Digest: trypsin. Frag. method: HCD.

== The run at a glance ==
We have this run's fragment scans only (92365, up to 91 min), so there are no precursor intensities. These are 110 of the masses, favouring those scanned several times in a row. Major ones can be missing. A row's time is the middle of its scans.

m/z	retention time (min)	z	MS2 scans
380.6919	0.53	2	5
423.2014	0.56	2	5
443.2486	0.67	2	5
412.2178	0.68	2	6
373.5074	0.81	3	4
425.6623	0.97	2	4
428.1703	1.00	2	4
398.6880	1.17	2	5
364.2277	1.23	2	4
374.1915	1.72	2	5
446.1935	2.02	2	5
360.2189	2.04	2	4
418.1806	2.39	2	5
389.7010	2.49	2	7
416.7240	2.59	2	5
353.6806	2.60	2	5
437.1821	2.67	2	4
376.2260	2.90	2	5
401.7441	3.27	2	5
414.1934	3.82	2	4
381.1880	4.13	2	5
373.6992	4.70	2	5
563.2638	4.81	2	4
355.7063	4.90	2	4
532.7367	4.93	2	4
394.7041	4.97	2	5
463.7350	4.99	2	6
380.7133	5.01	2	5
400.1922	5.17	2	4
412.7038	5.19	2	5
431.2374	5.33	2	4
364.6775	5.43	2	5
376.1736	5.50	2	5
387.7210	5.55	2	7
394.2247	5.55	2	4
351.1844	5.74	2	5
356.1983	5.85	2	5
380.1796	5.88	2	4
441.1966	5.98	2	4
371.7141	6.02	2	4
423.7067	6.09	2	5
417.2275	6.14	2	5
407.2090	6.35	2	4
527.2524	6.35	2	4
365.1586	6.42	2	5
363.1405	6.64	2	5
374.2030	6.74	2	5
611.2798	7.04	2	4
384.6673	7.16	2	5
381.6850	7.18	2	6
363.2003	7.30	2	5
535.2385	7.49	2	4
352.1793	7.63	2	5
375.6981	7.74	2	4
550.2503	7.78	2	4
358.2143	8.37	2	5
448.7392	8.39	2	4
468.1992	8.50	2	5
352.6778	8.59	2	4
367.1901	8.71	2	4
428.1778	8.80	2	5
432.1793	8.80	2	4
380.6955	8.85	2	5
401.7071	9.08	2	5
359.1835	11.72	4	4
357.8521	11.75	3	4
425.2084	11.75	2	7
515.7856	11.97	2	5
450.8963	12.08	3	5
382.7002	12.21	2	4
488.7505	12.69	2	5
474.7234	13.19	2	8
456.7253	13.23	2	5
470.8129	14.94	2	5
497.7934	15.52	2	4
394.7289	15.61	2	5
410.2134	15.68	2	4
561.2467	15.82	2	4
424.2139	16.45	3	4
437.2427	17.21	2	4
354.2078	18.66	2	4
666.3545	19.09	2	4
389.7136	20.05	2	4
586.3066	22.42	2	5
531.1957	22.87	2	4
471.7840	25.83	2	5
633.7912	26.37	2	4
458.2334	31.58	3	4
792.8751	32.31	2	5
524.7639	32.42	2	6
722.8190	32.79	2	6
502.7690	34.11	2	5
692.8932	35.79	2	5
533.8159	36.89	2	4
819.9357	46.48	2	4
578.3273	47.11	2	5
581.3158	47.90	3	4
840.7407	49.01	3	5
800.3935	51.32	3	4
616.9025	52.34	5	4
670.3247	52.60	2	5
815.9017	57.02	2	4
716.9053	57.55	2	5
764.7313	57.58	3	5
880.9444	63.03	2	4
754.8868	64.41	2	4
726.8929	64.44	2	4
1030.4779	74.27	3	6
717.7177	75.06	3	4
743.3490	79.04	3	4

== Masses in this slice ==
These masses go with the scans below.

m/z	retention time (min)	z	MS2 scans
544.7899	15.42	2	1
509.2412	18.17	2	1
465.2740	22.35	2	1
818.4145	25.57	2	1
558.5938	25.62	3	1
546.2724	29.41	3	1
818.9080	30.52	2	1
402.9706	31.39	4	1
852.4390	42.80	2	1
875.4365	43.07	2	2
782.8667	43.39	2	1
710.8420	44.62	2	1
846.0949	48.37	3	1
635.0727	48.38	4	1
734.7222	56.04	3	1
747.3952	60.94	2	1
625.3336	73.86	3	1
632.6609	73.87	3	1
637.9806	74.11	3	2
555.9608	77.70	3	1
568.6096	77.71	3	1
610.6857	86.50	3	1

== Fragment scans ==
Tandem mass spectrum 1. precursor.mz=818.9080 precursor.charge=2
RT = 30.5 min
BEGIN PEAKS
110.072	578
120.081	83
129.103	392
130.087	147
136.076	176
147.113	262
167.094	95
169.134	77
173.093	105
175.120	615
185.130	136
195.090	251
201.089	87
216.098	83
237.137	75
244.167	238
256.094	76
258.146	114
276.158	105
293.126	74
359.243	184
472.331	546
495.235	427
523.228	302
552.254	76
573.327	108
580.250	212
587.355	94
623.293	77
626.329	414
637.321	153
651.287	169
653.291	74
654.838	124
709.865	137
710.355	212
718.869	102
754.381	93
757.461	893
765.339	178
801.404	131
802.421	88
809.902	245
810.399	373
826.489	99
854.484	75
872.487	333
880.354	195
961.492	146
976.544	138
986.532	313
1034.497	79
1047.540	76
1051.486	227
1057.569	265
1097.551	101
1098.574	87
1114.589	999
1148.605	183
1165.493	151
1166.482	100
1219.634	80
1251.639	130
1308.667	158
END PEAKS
Call: AEQGHGANN[Deamidated]GIDIAIR, 99%
Marked peaks: 175.120 y1; 359.243 y3; 472.331 y4; 587.355 y5; 757.461 y7; 872.487 y8; 986.532 y9; 1057.569 y10; 1114.589 y11; 1251.639 y12; 626.329 y12²⁺; 1308.667 y13; 654.838 y13²⁺; 718.869 y14²⁺; 201.089 b2; 523.228 b5; 580.250 b6; 651.287 b7; 880.354 b9; 1165.493 b12; 854.484 y8-H2O; 709.865 y14-H2O²⁺; 710.355 y14-NH3²⁺; 173.093 a2; 495.235 a5; 552.254 a6; 623.293 a7; 809.902 precursor-H2O²⁺; 810.399 precursor-NH3²⁺; 167.094 internal GH-CO; 185.130 internal IA; 195.090 internal GH; 110.072 imm(H)

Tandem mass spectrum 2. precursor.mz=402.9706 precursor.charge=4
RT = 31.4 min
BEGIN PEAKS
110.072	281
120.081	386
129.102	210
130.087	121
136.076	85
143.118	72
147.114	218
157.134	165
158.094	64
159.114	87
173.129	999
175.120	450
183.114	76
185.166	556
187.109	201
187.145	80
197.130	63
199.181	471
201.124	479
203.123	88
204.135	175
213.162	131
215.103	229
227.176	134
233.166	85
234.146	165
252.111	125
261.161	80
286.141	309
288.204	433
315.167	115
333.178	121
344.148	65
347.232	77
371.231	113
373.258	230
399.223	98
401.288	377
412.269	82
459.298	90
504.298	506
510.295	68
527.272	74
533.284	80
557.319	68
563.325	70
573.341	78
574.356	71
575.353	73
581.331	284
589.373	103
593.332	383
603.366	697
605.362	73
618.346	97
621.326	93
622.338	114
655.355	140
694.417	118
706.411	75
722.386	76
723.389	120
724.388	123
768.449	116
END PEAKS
Call: VDAIVEDVINEHKK, 90%
Marked peaks: 147.114 y1; 412.269 y3; 655.355 y5; 215.103 b2; 286.141 b3; 399.223 b4; 129.102 y1-H2O; 130.087 y1-NH3; 187.109 a2; 371.231 a4; 110.072 imm(H)

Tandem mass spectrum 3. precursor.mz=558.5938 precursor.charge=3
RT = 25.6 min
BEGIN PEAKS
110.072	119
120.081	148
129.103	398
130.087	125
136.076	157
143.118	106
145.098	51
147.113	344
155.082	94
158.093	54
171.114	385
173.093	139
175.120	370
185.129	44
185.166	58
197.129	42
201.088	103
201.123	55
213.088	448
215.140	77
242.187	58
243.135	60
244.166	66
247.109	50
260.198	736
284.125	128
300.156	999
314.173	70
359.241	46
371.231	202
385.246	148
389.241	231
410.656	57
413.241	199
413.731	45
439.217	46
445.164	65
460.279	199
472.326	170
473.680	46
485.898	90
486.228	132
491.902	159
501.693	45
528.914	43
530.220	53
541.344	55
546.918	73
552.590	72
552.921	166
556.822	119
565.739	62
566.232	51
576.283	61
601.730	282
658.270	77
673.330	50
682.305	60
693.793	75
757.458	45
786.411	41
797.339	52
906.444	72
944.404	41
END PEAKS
Call: no confident match

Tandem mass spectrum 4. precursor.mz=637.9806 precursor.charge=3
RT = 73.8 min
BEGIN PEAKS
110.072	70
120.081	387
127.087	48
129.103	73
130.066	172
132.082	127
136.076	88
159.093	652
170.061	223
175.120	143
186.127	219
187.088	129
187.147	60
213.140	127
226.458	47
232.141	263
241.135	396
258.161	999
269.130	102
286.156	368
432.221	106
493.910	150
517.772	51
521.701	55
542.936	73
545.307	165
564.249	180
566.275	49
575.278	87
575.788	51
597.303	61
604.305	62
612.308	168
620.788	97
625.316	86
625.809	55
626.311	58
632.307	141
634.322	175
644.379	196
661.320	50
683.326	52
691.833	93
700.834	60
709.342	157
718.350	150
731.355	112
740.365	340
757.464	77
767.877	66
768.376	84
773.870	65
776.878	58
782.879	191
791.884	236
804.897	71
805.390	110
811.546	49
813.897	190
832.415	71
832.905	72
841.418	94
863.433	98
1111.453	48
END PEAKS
Call: WVFPDTNSGIIVLAEGR with a calcium ion in place of two protons (+37.947 Da); the site is not settled, 90%
Marked peaks: 175.120 y1; 232.141 y2; 432.221 y4; 545.307 y5; 644.379 y6; 757.464 y7; 691.833 y13²⁺; 740.365 y14²⁺; 493.910 y14³⁺; 813.897 y15²⁺; 542.936 y15³⁺; 863.433 y16²⁺; 286.156 b2; 683.326 y13-NH3²⁺; 731.355 y14-H2O²⁺; 804.897 y15-H2O²⁺; 805.390 y15-NH3²⁺; 258.161 a2; 632.307 precursor-NH3³⁺; 120.081 imm(F); 159.093 imm(W)

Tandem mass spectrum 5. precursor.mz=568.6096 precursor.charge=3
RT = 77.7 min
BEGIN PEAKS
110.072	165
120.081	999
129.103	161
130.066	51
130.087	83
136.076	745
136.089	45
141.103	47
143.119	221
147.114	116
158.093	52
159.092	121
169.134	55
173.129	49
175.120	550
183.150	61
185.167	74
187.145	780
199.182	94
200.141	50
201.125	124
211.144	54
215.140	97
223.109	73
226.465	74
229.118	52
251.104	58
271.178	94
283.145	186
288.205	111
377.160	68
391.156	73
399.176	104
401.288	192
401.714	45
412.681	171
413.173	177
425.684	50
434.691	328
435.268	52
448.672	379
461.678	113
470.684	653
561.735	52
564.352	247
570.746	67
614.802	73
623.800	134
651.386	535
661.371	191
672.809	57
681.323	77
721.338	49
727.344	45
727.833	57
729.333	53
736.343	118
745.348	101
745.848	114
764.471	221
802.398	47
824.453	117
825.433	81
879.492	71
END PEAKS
Call: TIQDSLEDISYLLR with a calcium ion in place of two protons (+37.947 Da) (unlocalised), 90%
Marked peaks: 175.120 y1; 288.205 y2; 401.288 y3; 564.352 y4; 651.386 y5; 764.471 y6; 879.492 y7; 623.800 y10²⁺; 681.323 y11²⁺; 745.348 y12²⁺; 215.140 b2; 158.093 y1-NH3; 271.178 y2-NH3; 614.802 y10-H2O²⁺; 672.809 y11-NH3²⁺; 736.343 y12-H2O²⁺; 187.145 a2; 173.129 internal SL-CO; 201.125 internal SL; 223.109 internal SY-CO; 229.118 internal DI; 251.104 internal SY; 136.076 imm(Y); 745.848 y12²⁺ isotope

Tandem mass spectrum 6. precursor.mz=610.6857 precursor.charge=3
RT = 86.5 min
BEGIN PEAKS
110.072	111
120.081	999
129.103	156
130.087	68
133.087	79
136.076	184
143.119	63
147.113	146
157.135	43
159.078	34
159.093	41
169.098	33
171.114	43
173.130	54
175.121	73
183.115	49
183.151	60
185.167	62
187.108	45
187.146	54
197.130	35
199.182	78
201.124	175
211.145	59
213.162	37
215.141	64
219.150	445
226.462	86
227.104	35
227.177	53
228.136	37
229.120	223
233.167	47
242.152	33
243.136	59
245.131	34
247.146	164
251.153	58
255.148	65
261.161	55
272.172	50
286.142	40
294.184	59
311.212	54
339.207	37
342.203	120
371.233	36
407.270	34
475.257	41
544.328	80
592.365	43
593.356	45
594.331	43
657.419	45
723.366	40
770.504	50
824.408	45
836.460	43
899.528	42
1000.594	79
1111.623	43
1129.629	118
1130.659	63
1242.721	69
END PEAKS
Call: FVIDLLETELLHLFK, 99%
Marked peaks: 147.113 y1; 294.184 y2; 407.270 y3; 544.328 y4; 657.419 y5; 770.504 y6; 899.528 y7; 1000.594 y8; 1129.629 y9; 1242.721 y10; 247.146 b2; 475.257 b4; 129.103 y1-H2O; 130.087 y1-NH3; 1111.623 y9-H2O; 219.150 a2; 185.167 internal VI-CO; 199.182 internal LL-CO; 201.124 internal ID-CO; 213.162 internal VI; 215.141 internal LE-CO; 227.177 internal LL; 229.120 internal ID; 233.167 internal LF-CO; 243.136 internal LE; 251.153 internal LH; 261.161 internal LF; 342.203 internal IDL; 110.072 imm(H); 120.081 imm(F)

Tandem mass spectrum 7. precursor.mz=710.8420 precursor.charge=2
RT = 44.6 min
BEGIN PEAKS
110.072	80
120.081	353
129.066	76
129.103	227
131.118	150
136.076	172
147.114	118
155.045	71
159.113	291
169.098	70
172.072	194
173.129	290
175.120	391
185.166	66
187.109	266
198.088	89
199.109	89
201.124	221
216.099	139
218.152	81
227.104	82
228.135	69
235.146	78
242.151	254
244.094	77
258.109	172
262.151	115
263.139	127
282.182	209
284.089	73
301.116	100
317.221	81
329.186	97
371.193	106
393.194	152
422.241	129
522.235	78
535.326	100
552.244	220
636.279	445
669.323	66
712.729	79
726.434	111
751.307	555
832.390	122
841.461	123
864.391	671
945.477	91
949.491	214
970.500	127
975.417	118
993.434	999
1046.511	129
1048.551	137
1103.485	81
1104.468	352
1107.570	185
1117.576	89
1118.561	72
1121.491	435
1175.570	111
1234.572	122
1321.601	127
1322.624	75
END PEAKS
Call: VSLQELDNEMSR, 99%
Marked peaks: 175.120 y1; 262.151 y2; 393.194 y3; 522.235 y4; 636.279 y5; 751.307 y6; 864.391 y7; 993.434 y8; 1121.491 y9; 1234.572 y10; 1321.601 y11; 187.109 b2; 975.417 y8-H2O; 1103.485 y9-H2O; 1104.468 y9-NH3; 552.244 y9-H2O²⁺; 169.098 b2-H2O; 282.182 b3-H2O; 159.113 a2; 173.129 internal SL-CO; 201.124 internal SL; 216.099 internal NE-CO; 242.151 internal LQ; 244.094 internal NE; 258.109 internal QE; 371.193 internal LQE

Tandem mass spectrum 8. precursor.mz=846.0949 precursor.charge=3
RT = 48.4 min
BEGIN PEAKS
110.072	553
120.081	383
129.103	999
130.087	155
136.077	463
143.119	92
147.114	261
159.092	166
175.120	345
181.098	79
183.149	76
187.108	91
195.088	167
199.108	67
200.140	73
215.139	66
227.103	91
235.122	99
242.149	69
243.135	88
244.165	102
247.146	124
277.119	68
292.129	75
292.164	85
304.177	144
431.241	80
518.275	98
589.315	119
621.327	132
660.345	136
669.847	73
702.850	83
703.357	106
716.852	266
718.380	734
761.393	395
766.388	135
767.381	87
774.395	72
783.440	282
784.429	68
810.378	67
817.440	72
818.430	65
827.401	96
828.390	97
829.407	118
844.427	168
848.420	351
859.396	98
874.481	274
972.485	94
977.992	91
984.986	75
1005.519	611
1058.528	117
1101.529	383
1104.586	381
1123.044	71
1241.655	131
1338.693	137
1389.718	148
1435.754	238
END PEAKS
Call: KYYQFELEPPHVMITATAAGNR, 99%
Marked peaks: 175.120 y1; 660.345 y7; 761.393 y8; 874.481 y9; 1005.519 y10; 1104.586 y11; 1241.655 y12; 621.327 y12²⁺; 1338.693 y13; 669.847 y13²⁺; 1435.754 y14; 718.380 y14²⁺; 292.164 b2; 859.396 b6; 972.485 b7; 1101.529 b8; 716.852 b11²⁺; 766.388 b12²⁺; 774.395 y15-NH3²⁺; 199.108 internal EP-CO; 215.139 internal IT; 227.103 internal EP; 235.122 internal PH; 243.135 internal EL; 277.119 internal FE; 292.129 internal YQ; 431.241 internal PPHV; 110.072 imm(H); 120.081 imm(F); 136.077 imm(Y)

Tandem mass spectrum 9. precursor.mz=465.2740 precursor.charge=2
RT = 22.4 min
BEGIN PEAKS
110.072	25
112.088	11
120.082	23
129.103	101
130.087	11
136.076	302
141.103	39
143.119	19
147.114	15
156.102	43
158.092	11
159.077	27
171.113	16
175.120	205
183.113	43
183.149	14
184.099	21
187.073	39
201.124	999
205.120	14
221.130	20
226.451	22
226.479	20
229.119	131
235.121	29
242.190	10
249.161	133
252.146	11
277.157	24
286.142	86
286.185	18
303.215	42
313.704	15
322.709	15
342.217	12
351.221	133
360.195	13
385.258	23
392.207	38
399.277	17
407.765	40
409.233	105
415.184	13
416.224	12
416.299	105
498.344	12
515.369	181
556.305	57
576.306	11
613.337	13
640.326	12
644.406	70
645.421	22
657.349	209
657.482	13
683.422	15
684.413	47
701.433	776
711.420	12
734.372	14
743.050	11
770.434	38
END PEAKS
Call: DIGEVIKR, 99%
Marked peaks: 175.120 y1; 303.215 y2; 416.299 y3; 515.369 y4; 644.406 y5; 322.709 y5²⁺; 701.433 y6; 351.221 y6²⁺; 407.765 y7²⁺; 229.119 b2; 286.142 b3; 415.184 b4; 158.092 y1-NH3; 286.185 y2-NH3; 399.277 y3-NH3; 498.344 y4-NH3; 313.704 y5-H2O²⁺; 683.422 y6-H2O; 684.413 y6-NH3; 342.217 y6-H2O²⁺; 201.124 a2; 143.119 internal IG-CO; 159.077 internal GE-CO; 171.113 internal IG; 187.073 internal GE; 242.190 internal IK; 112.088 imm(R-NH3)

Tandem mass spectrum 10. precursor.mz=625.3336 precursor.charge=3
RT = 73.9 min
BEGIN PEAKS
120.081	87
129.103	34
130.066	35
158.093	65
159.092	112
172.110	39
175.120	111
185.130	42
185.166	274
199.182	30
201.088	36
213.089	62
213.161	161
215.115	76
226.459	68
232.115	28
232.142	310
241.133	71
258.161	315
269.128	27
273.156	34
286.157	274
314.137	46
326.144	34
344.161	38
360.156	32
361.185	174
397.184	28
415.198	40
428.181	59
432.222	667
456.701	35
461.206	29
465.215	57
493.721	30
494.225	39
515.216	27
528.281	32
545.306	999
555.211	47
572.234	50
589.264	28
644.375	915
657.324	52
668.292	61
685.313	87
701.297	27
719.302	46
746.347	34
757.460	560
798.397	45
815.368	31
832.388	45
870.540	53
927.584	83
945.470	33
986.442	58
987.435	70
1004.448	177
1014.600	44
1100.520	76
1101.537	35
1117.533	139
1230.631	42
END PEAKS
Against scan 4, this peptide measures about 37.94 Da lighter. Shared peaks include that scan's b2, y1, y2, y4, y5, y6 and y7.
Call: WVFPDTNSGIIVLAEGR, 99%
Marked peaks: 175.120 y1; 232.142 y2; 361.185 y3; 432.222 y4; 545.306 y5; 273.156 y5²⁺; 644.375 y6; 757.460 y7; 870.540 y8; 1014.600 y10; 286.157 b2; 746.347 b6; 1004.448 b9; 1117.533 b10; 1230.631 b11; 158.093 y1-NH3; 215.115 y2-NH3; 344.161 y3-NH3; 415.198 y4-NH3; 528.281 y5-NH3; 986.442 b9-H2O; 987.435 b9-NH3; 1100.520 b10-NH3; 258.161 a2; 185.130 internal LA; 185.166 internal IV-CO; 201.088 internal AE; 213.089 internal PD; 213.161 internal IV; 314.137 internal PDT; 360.156 internal FPD; 428.181 internal PDTN; 461.206 internal FPDT; 572.234 internal PDTNSG; 120.081 imm(F); 159.092 imm(W)

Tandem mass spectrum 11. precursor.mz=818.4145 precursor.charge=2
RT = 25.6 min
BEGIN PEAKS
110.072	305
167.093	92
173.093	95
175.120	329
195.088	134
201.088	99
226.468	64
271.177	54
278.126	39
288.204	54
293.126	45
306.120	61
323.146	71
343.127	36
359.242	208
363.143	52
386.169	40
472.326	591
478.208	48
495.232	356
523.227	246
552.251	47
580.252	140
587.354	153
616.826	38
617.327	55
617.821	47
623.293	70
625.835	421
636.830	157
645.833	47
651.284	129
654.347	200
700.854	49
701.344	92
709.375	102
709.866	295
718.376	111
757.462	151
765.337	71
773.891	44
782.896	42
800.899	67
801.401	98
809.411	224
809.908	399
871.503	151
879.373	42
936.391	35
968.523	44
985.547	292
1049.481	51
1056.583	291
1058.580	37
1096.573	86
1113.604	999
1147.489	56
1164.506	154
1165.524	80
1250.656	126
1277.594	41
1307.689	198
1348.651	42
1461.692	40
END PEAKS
Against scan 1, the neutral mass is about 0.99 Da lighter. Recurring here: scan 1's b5, b6, b7, y1, y3, y4, y5 and y7. Moved by the same mass: that scan's b9 to 879.373, b12 to 1164.506, y8 to 871.503, y9 to 985.547, y10 to 1056.583.
Call: AEQGHGANNGIDIAIR, 99%
Marked peaks: 175.120 y1; 288.204 y2; 359.242 y3; 472.326 y4; 587.354 y5; 757.462 y7; 871.503 y8; 985.547 y9; 1056.583 y10; 1113.604 y11; 1250.656 y12; 625.835 y12²⁺; 1307.689 y13; 654.347 y13²⁺; 718.376 y14²⁺; 782.896 y15²⁺; 201.088 b2; 386.169 b4; 523.227 b5; 580.252 b6; 651.284 b7; 765.337 b8; 879.373 b9; 936.391 b10; 1049.481 b11; 1164.506 b12; 1277.594 b13; 271.177 y2-NH3; 968.523 y9-NH3; 1096.573 y11-NH3; 616.826 y12-H2O²⁺; 617.327 y12-NH3²⁺; 645.833 y13-NH3²⁺; 709.375 y14-H2O²⁺; 709.866 y14-NH3²⁺; 773.891 y15-H2O²⁺; 1147.489 b12-NH3; 173.093 a2; 495.232 a5; 552.251 a6; 623.293 a7; 809.411 precursor-H2O²⁺; 809.908 precursor-NH3²⁺; 167.093 internal GH-CO; 195.088 internal GH; 323.146 internal QGH; 110.072 imm(H)

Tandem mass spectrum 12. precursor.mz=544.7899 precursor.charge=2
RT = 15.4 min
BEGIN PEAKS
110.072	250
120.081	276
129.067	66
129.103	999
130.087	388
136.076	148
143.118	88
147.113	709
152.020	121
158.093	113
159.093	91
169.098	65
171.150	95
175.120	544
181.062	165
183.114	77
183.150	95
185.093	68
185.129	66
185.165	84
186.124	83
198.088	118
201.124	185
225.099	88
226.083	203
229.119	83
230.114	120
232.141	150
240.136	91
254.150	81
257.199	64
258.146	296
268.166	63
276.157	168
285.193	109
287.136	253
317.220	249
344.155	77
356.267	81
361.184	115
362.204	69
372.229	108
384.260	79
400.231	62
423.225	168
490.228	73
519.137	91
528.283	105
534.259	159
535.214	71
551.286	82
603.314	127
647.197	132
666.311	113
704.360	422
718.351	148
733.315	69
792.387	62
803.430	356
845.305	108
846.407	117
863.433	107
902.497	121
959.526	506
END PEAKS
Call: LSAVAQSAADR, 90%
Marked peaks: 175.120 y1; 361.184 y3; 718.351 y7; 201.124 b2; 158.093 y1-NH3; 344.155 y3-NH3; 183.114 b2-H2O; 254.150 b3-H2O
Further peaks fit a co-eluting peptide: KGVVTLEEGR/2 at m/z 544.31, with 186.124 b2; 232.141 y2; 285.193 b3; 384.260 b4; 490.228 y4; 603.314 y5; 704.360 y6; 803.430 y7; 902.497 y8

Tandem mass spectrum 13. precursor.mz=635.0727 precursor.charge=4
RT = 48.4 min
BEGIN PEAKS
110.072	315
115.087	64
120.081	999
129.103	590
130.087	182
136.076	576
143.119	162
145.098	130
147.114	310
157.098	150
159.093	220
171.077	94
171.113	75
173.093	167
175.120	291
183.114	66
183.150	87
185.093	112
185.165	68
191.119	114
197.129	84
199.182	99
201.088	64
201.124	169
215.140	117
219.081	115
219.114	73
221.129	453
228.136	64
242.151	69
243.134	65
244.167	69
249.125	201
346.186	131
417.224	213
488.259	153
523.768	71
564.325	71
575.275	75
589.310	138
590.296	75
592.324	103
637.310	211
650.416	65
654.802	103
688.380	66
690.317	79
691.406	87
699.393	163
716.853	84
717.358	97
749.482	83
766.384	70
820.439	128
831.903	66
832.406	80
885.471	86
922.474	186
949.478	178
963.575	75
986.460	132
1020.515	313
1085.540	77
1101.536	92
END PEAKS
Call: KYYQFELEPPHVMITATAAGNR as its M+1 isotope, 90%
Marked peaks: 175.120 y1; 346.186 y3; 417.224 y4; 488.259 y5; 589.310 y6; 1101.536 b8; 716.853 b11²⁺; 766.384 b12²⁺; 831.903 b13²⁺; 219.114 b3-H2O²⁺; 110.072 imm(H); 120.081 imm(F); 136.076 imm(Y); 717.358 b11²⁺ isotope; 832.406 b13²⁺ isotope

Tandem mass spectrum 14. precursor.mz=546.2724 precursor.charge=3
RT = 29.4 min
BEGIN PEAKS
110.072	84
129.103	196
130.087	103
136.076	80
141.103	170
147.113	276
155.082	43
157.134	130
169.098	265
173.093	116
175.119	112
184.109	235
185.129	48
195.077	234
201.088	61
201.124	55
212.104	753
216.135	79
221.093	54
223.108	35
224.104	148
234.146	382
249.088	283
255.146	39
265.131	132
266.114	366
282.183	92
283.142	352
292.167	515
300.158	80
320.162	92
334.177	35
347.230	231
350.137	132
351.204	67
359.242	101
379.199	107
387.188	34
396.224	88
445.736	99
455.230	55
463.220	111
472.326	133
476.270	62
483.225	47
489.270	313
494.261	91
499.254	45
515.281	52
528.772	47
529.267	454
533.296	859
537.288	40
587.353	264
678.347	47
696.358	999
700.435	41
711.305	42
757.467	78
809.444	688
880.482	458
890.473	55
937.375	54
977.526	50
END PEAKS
The same neutral mass as scan 1, in a different charge state. Recurring here: that scan's b2, y1, y3, y4, y5 and y7.
Call: AEQGHGANN[Deamidated]GIDIAIR, 65%; or AEQGHGAN[Deamidated]NGIDIAIR, 15%
Marked peaks (top candidate): 175.119 y1; 359.242 y3; 472.326 y4; 587.353 y5; 700.435 y6; 757.467 y7; 201.088 b2; 937.375 b10; 173.093 a2; 110.072 imm(H)

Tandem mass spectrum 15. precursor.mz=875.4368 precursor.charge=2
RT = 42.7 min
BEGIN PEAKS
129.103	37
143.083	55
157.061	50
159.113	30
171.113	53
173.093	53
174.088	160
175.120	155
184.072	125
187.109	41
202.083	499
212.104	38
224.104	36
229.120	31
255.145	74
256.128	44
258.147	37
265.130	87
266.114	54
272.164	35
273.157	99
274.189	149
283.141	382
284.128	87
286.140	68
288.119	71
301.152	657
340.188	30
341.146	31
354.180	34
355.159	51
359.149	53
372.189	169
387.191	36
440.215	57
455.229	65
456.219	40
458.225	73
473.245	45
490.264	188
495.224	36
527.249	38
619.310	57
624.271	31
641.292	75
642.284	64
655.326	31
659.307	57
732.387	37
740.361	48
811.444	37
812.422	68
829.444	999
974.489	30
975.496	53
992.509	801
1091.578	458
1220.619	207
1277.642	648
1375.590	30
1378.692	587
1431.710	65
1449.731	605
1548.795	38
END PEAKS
Call: NSVATGEVYPLESEVR, 99%
Marked peaks: 175.120 y1; 274.189 y2; 490.264 y4; 619.310 y5; 732.387 y6; 829.444 y7; 992.509 y8; 1091.578 y9; 1220.619 y10; 1277.642 y11; 1378.692 y12; 1449.731 y13; 1548.795 y14; 202.083 b2; 301.152 b3; 372.189 b4; 659.307 b7; 812.422 y7-NH3; 974.489 y8-H2O; 1431.710 y13-H2O; 184.072 b2-H2O; 283.141 b3-H2O; 284.128 b3-NH3; 354.180 b4-H2O; 355.159 b4-NH3; 455.229 b5-H2O; 641.292 b7-H2O; 740.361 b8-H2O; 174.088 a2; 273.157 a3; 159.113 internal SV-CO; 171.113 internal VA; 173.093 internal AT; 187.109 internal SV; 229.120 internal EV; 258.147 internal SVA; 272.164 internal VAT; 286.140 internal GEV; 288.119 internal TGE; 340.188 internal PLE; 387.191 internal TGEV

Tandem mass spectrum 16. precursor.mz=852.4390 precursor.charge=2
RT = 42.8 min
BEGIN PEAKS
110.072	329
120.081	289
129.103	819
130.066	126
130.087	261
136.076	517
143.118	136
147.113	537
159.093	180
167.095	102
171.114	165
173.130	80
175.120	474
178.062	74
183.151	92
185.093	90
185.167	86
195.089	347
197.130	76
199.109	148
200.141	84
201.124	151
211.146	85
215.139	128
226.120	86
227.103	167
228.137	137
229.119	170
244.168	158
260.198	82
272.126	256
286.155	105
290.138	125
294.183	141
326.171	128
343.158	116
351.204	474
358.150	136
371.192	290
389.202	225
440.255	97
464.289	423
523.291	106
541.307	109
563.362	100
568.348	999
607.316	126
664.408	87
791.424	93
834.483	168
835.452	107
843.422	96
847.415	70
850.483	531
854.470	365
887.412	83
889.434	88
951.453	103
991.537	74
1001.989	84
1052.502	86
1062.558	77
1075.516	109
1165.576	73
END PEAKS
Call: TPLDSQASLSSEEVIK, 90%
Marked peaks: 147.113 y1; 260.198 y2; 791.424 y7; 991.537 y9; 199.109 b2; 129.103 y1-H2O; 130.087 y1-NH3; 294.183 b3-H2O; 171.114 a2

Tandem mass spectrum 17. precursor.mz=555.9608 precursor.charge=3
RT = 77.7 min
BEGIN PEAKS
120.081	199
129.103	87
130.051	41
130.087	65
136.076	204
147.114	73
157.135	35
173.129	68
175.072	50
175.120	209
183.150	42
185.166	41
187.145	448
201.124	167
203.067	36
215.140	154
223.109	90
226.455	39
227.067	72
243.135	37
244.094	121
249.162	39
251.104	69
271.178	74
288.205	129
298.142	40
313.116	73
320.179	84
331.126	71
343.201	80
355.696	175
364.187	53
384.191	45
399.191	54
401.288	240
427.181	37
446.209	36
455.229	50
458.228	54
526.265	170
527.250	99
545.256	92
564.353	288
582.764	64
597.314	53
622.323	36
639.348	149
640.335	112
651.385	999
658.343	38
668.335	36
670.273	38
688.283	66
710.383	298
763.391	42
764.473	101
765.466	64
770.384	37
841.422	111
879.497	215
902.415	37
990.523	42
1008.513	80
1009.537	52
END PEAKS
Against scan 5, this peptide measures about 37.95 Da lighter. Shared peaks include scan 5's b2, y1, y2, y3, y4, y5, y6 and y7.
Call: TIQDSLEDISYLLR, 99%
Marked peaks: 175.120 y1; 288.205 y2; 401.288 y3; 564.353 y4; 651.385 y5; 764.473 y6; 879.497 y7; 215.140 b2; 343.201 b3; 458.228 b4; 545.256 b5; 658.343 b6; 902.415 b8; 271.178 y2-NH3; 990.523 y8-H2O; 527.250 b5-H2O; 640.335 b6-H2O; 187.145 a2; 173.129 internal SL-CO; 175.072 internal DS-CO; 201.124 internal SL; 203.067 internal DS; 223.109 internal SY-CO; 243.135 internal LE; 244.094 internal QD; 251.104 internal SY; 313.116 internal QDS-H2O; 331.126 internal QDS; 364.187 internal ISY; 136.076 imm(Y)

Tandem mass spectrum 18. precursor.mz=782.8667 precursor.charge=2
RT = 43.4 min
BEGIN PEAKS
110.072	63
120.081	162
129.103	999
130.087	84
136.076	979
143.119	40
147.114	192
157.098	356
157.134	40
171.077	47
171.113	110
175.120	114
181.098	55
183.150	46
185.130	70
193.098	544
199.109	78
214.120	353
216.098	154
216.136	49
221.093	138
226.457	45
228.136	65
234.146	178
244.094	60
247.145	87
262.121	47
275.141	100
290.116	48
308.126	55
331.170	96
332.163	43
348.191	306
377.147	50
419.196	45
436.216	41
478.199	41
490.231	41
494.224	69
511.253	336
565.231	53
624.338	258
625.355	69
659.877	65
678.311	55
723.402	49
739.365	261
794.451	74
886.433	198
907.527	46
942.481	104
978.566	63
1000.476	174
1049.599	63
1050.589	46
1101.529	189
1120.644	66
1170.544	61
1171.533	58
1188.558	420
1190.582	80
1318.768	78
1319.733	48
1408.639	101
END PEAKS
Call: GVGYSTNFDLYNSK, 99%
Marked peaks: 147.114 y1; 234.146 y2; 348.191 y3; 511.253 y4; 624.338 y5; 739.365 y6; 886.433 y7; 1000.476 y8; 1101.529 y9; 1188.558 y10; 1408.639 y12; 157.098 b2; 214.120 b3; 130.087 y1-NH3; 216.136 y2-H2O; 494.224 y4-NH3; 1170.544 y10-H2O; 1171.533 y10-NH3; 129.103 a2; 193.098 internal GY-CO; 216.098 internal TN; 221.093 internal GY; 262.121 internal NF; 290.116 internal GYS-H2O; 308.126 internal GYS; 377.147 internal NFD; 478.199 internal TNFD; 490.231 internal NFDL; 120.081 imm(F); 136.076 imm(Y)

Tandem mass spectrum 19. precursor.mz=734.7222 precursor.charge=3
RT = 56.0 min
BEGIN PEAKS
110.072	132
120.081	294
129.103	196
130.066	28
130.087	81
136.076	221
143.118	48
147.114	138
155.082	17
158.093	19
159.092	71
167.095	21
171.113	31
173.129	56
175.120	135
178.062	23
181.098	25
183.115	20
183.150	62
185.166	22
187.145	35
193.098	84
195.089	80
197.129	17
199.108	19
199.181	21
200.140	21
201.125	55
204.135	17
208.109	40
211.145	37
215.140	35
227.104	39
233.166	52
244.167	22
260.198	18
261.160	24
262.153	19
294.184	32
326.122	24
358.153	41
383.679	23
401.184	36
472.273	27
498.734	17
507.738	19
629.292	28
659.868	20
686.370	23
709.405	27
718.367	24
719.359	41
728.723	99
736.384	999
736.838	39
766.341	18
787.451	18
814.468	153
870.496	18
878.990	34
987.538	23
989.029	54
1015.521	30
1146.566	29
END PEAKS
Call: QPGYEPIVFIDRPVSLSER, 90%
Marked peaks: 175.120 y1; 472.273 y8²⁺; 659.868 y11²⁺; 709.405 y12²⁺; 814.468 y14²⁺; 878.990 y15²⁺; 989.029 y17²⁺; 158.093 y1-NH3; 208.109 b2-H2O; 728.723 precursor-H2O³⁺; 120.081 imm(F); 136.076 imm(Y)

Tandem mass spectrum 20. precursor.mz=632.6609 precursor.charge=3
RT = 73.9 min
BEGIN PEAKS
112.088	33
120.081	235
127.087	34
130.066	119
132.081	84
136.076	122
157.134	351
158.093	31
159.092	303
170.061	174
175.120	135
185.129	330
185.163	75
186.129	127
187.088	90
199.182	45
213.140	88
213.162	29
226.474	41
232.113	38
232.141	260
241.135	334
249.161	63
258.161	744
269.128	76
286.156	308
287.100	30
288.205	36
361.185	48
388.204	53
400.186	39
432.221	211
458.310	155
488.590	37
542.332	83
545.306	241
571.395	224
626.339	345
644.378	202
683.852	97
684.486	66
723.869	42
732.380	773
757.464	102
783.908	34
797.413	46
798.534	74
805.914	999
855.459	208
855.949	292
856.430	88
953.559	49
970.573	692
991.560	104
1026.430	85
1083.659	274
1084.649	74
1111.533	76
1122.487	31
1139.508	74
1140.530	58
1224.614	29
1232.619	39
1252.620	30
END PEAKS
Relative to scan 10, the neutral mass is about 21.98 Da heavier. Shared peaks include that scan's b2, y1, y2, y3, y4, y5, y6 and y7. Shifted by that mass: scan 10's b9 to 1026.430, b10 to 1139.508.
Call: WVFPDTNSGIIVLAEGR and a sodium ion in place of a proton (+21.982 Da), position not fixed by the fragments, 90%
Marked peaks: 175.120 y1; 232.141 y2; 361.185 y3; 432.221 y4; 545.306 y5; 644.378 y6; 757.464 y7; 683.852 y13²⁺; 732.380 y14²⁺; 488.590 y14³⁺; 805.914 y15²⁺; 286.156 b2; 1026.430 b9; 1139.508 b10; 158.093 y1-NH3; 723.869 y14-NH3²⁺; 1122.487 b10-NH3; 258.161 a2; 157.134 internal LA-CO; 185.129 internal LA; 185.163 internal IV-CO; 213.162 internal IV; 112.088 imm(R-NH3); 120.081 imm(F); 159.092 imm(W)

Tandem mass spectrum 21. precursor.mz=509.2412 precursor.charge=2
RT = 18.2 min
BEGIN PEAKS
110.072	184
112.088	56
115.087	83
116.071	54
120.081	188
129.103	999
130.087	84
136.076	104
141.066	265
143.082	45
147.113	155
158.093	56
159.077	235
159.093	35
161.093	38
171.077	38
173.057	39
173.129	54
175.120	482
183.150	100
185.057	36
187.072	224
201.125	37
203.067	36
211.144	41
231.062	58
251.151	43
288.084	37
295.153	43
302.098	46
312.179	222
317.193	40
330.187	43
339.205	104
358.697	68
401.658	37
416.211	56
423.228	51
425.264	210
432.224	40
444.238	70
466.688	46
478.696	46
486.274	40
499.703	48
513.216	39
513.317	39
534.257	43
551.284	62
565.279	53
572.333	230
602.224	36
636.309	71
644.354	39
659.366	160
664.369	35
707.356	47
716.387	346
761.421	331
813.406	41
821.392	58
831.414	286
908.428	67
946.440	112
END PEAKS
Call: ADDGSFLHR, 99%
Marked peaks: 175.120 y1; 312.179 y2; 425.264 y3; 572.333 y4; 659.366 y5; 330.187 y5²⁺; 716.387 y6; 358.697 y6²⁺; 831.414 y7; 416.211 y7²⁺; 946.440 y8; 187.072 b2; 302.098 b3; 158.093 y1-NH3; 295.153 y2-NH3; 813.406 y7-H2O; 159.077 a2; 173.057 internal DG; 203.067 internal DD-CO; 231.062 internal DD; 251.151 internal LH; 288.084 internal DDG; 110.072 imm(H); 112.088 imm(R-NH3); 120.081 imm(F)

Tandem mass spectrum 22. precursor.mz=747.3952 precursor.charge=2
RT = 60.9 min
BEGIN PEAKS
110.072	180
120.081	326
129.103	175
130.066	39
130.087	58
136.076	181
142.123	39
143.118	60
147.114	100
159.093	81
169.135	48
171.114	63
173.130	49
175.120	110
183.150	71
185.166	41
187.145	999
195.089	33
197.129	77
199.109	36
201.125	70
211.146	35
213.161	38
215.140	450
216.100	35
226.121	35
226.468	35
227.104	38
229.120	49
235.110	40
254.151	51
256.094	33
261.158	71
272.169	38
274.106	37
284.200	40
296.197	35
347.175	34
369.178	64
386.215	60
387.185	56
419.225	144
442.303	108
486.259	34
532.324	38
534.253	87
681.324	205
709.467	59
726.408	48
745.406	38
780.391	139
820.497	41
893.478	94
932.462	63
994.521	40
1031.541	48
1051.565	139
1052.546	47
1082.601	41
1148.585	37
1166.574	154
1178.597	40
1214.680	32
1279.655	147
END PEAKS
Call: TILDGTLVFDSANK, 99%
Marked peaks: 147.114 y1; 261.158 y2; 419.225 y4; 534.253 y5; 681.324 y6; 780.391 y7; 893.478 y8; 994.521 y9; 1166.574 y11; 1279.655 y12; 215.140 b2; 129.103 y1-H2O; 130.087 y1-NH3; 197.129 b2-H2O; 187.145 a2; 185.166 internal LV-CO; 201.125 internal LD-CO; 213.161 internal LV; 229.120 internal LD; 256.094 internal DGT-H2O; 274.106 internal DGT; 120.081 imm(F)

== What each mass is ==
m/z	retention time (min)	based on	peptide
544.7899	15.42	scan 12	LSAVAQSAADR
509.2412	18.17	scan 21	ADDGSFLHR
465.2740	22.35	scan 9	DIGEVIKR
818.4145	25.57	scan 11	AEQGHGANNGIDIAIR
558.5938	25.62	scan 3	no label
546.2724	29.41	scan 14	AEQGHGANN[Deamidated]GIDIAIR (uncertain)
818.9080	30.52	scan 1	AEQGHGANN[Deamidated]GIDIAIR
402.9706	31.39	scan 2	VDAIVEDVINEHKK
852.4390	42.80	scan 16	TPLDSQASLSSEEVIK
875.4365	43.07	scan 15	NSVATGEVYPLESEVR
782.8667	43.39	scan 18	GVGYSTNFDLYNSK
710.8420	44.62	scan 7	VSLQELDNEMSR
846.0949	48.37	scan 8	KYYQFELEPPHVMITATAAGNR
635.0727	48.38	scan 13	KYYQFELEPPHVMITATAAGNR as its M+1 isotope
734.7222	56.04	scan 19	QPGYEPIVFIDRPVSLSER
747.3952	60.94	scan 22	TILDGTLVFDSANK
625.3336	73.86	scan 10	WVFPDTNSGIIVLAEGR
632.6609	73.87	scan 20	WVFPDTNSGIIVLAEGR, carrying a sodium ion in place of a proton (+21.982 Da) at an undetermined site
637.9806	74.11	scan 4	WVFPDTNSGIIVLAEGR + a calcium ion in place of two protons (+37.947 Da) (site open)
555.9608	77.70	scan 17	TIQDSLEDISYLLR
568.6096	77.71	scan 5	TIQDSLEDISYLLR, carrying a calcium ion in place of two protons (+37.947 Da) at an undetermined site
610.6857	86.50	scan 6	FVIDLLETELLHLFK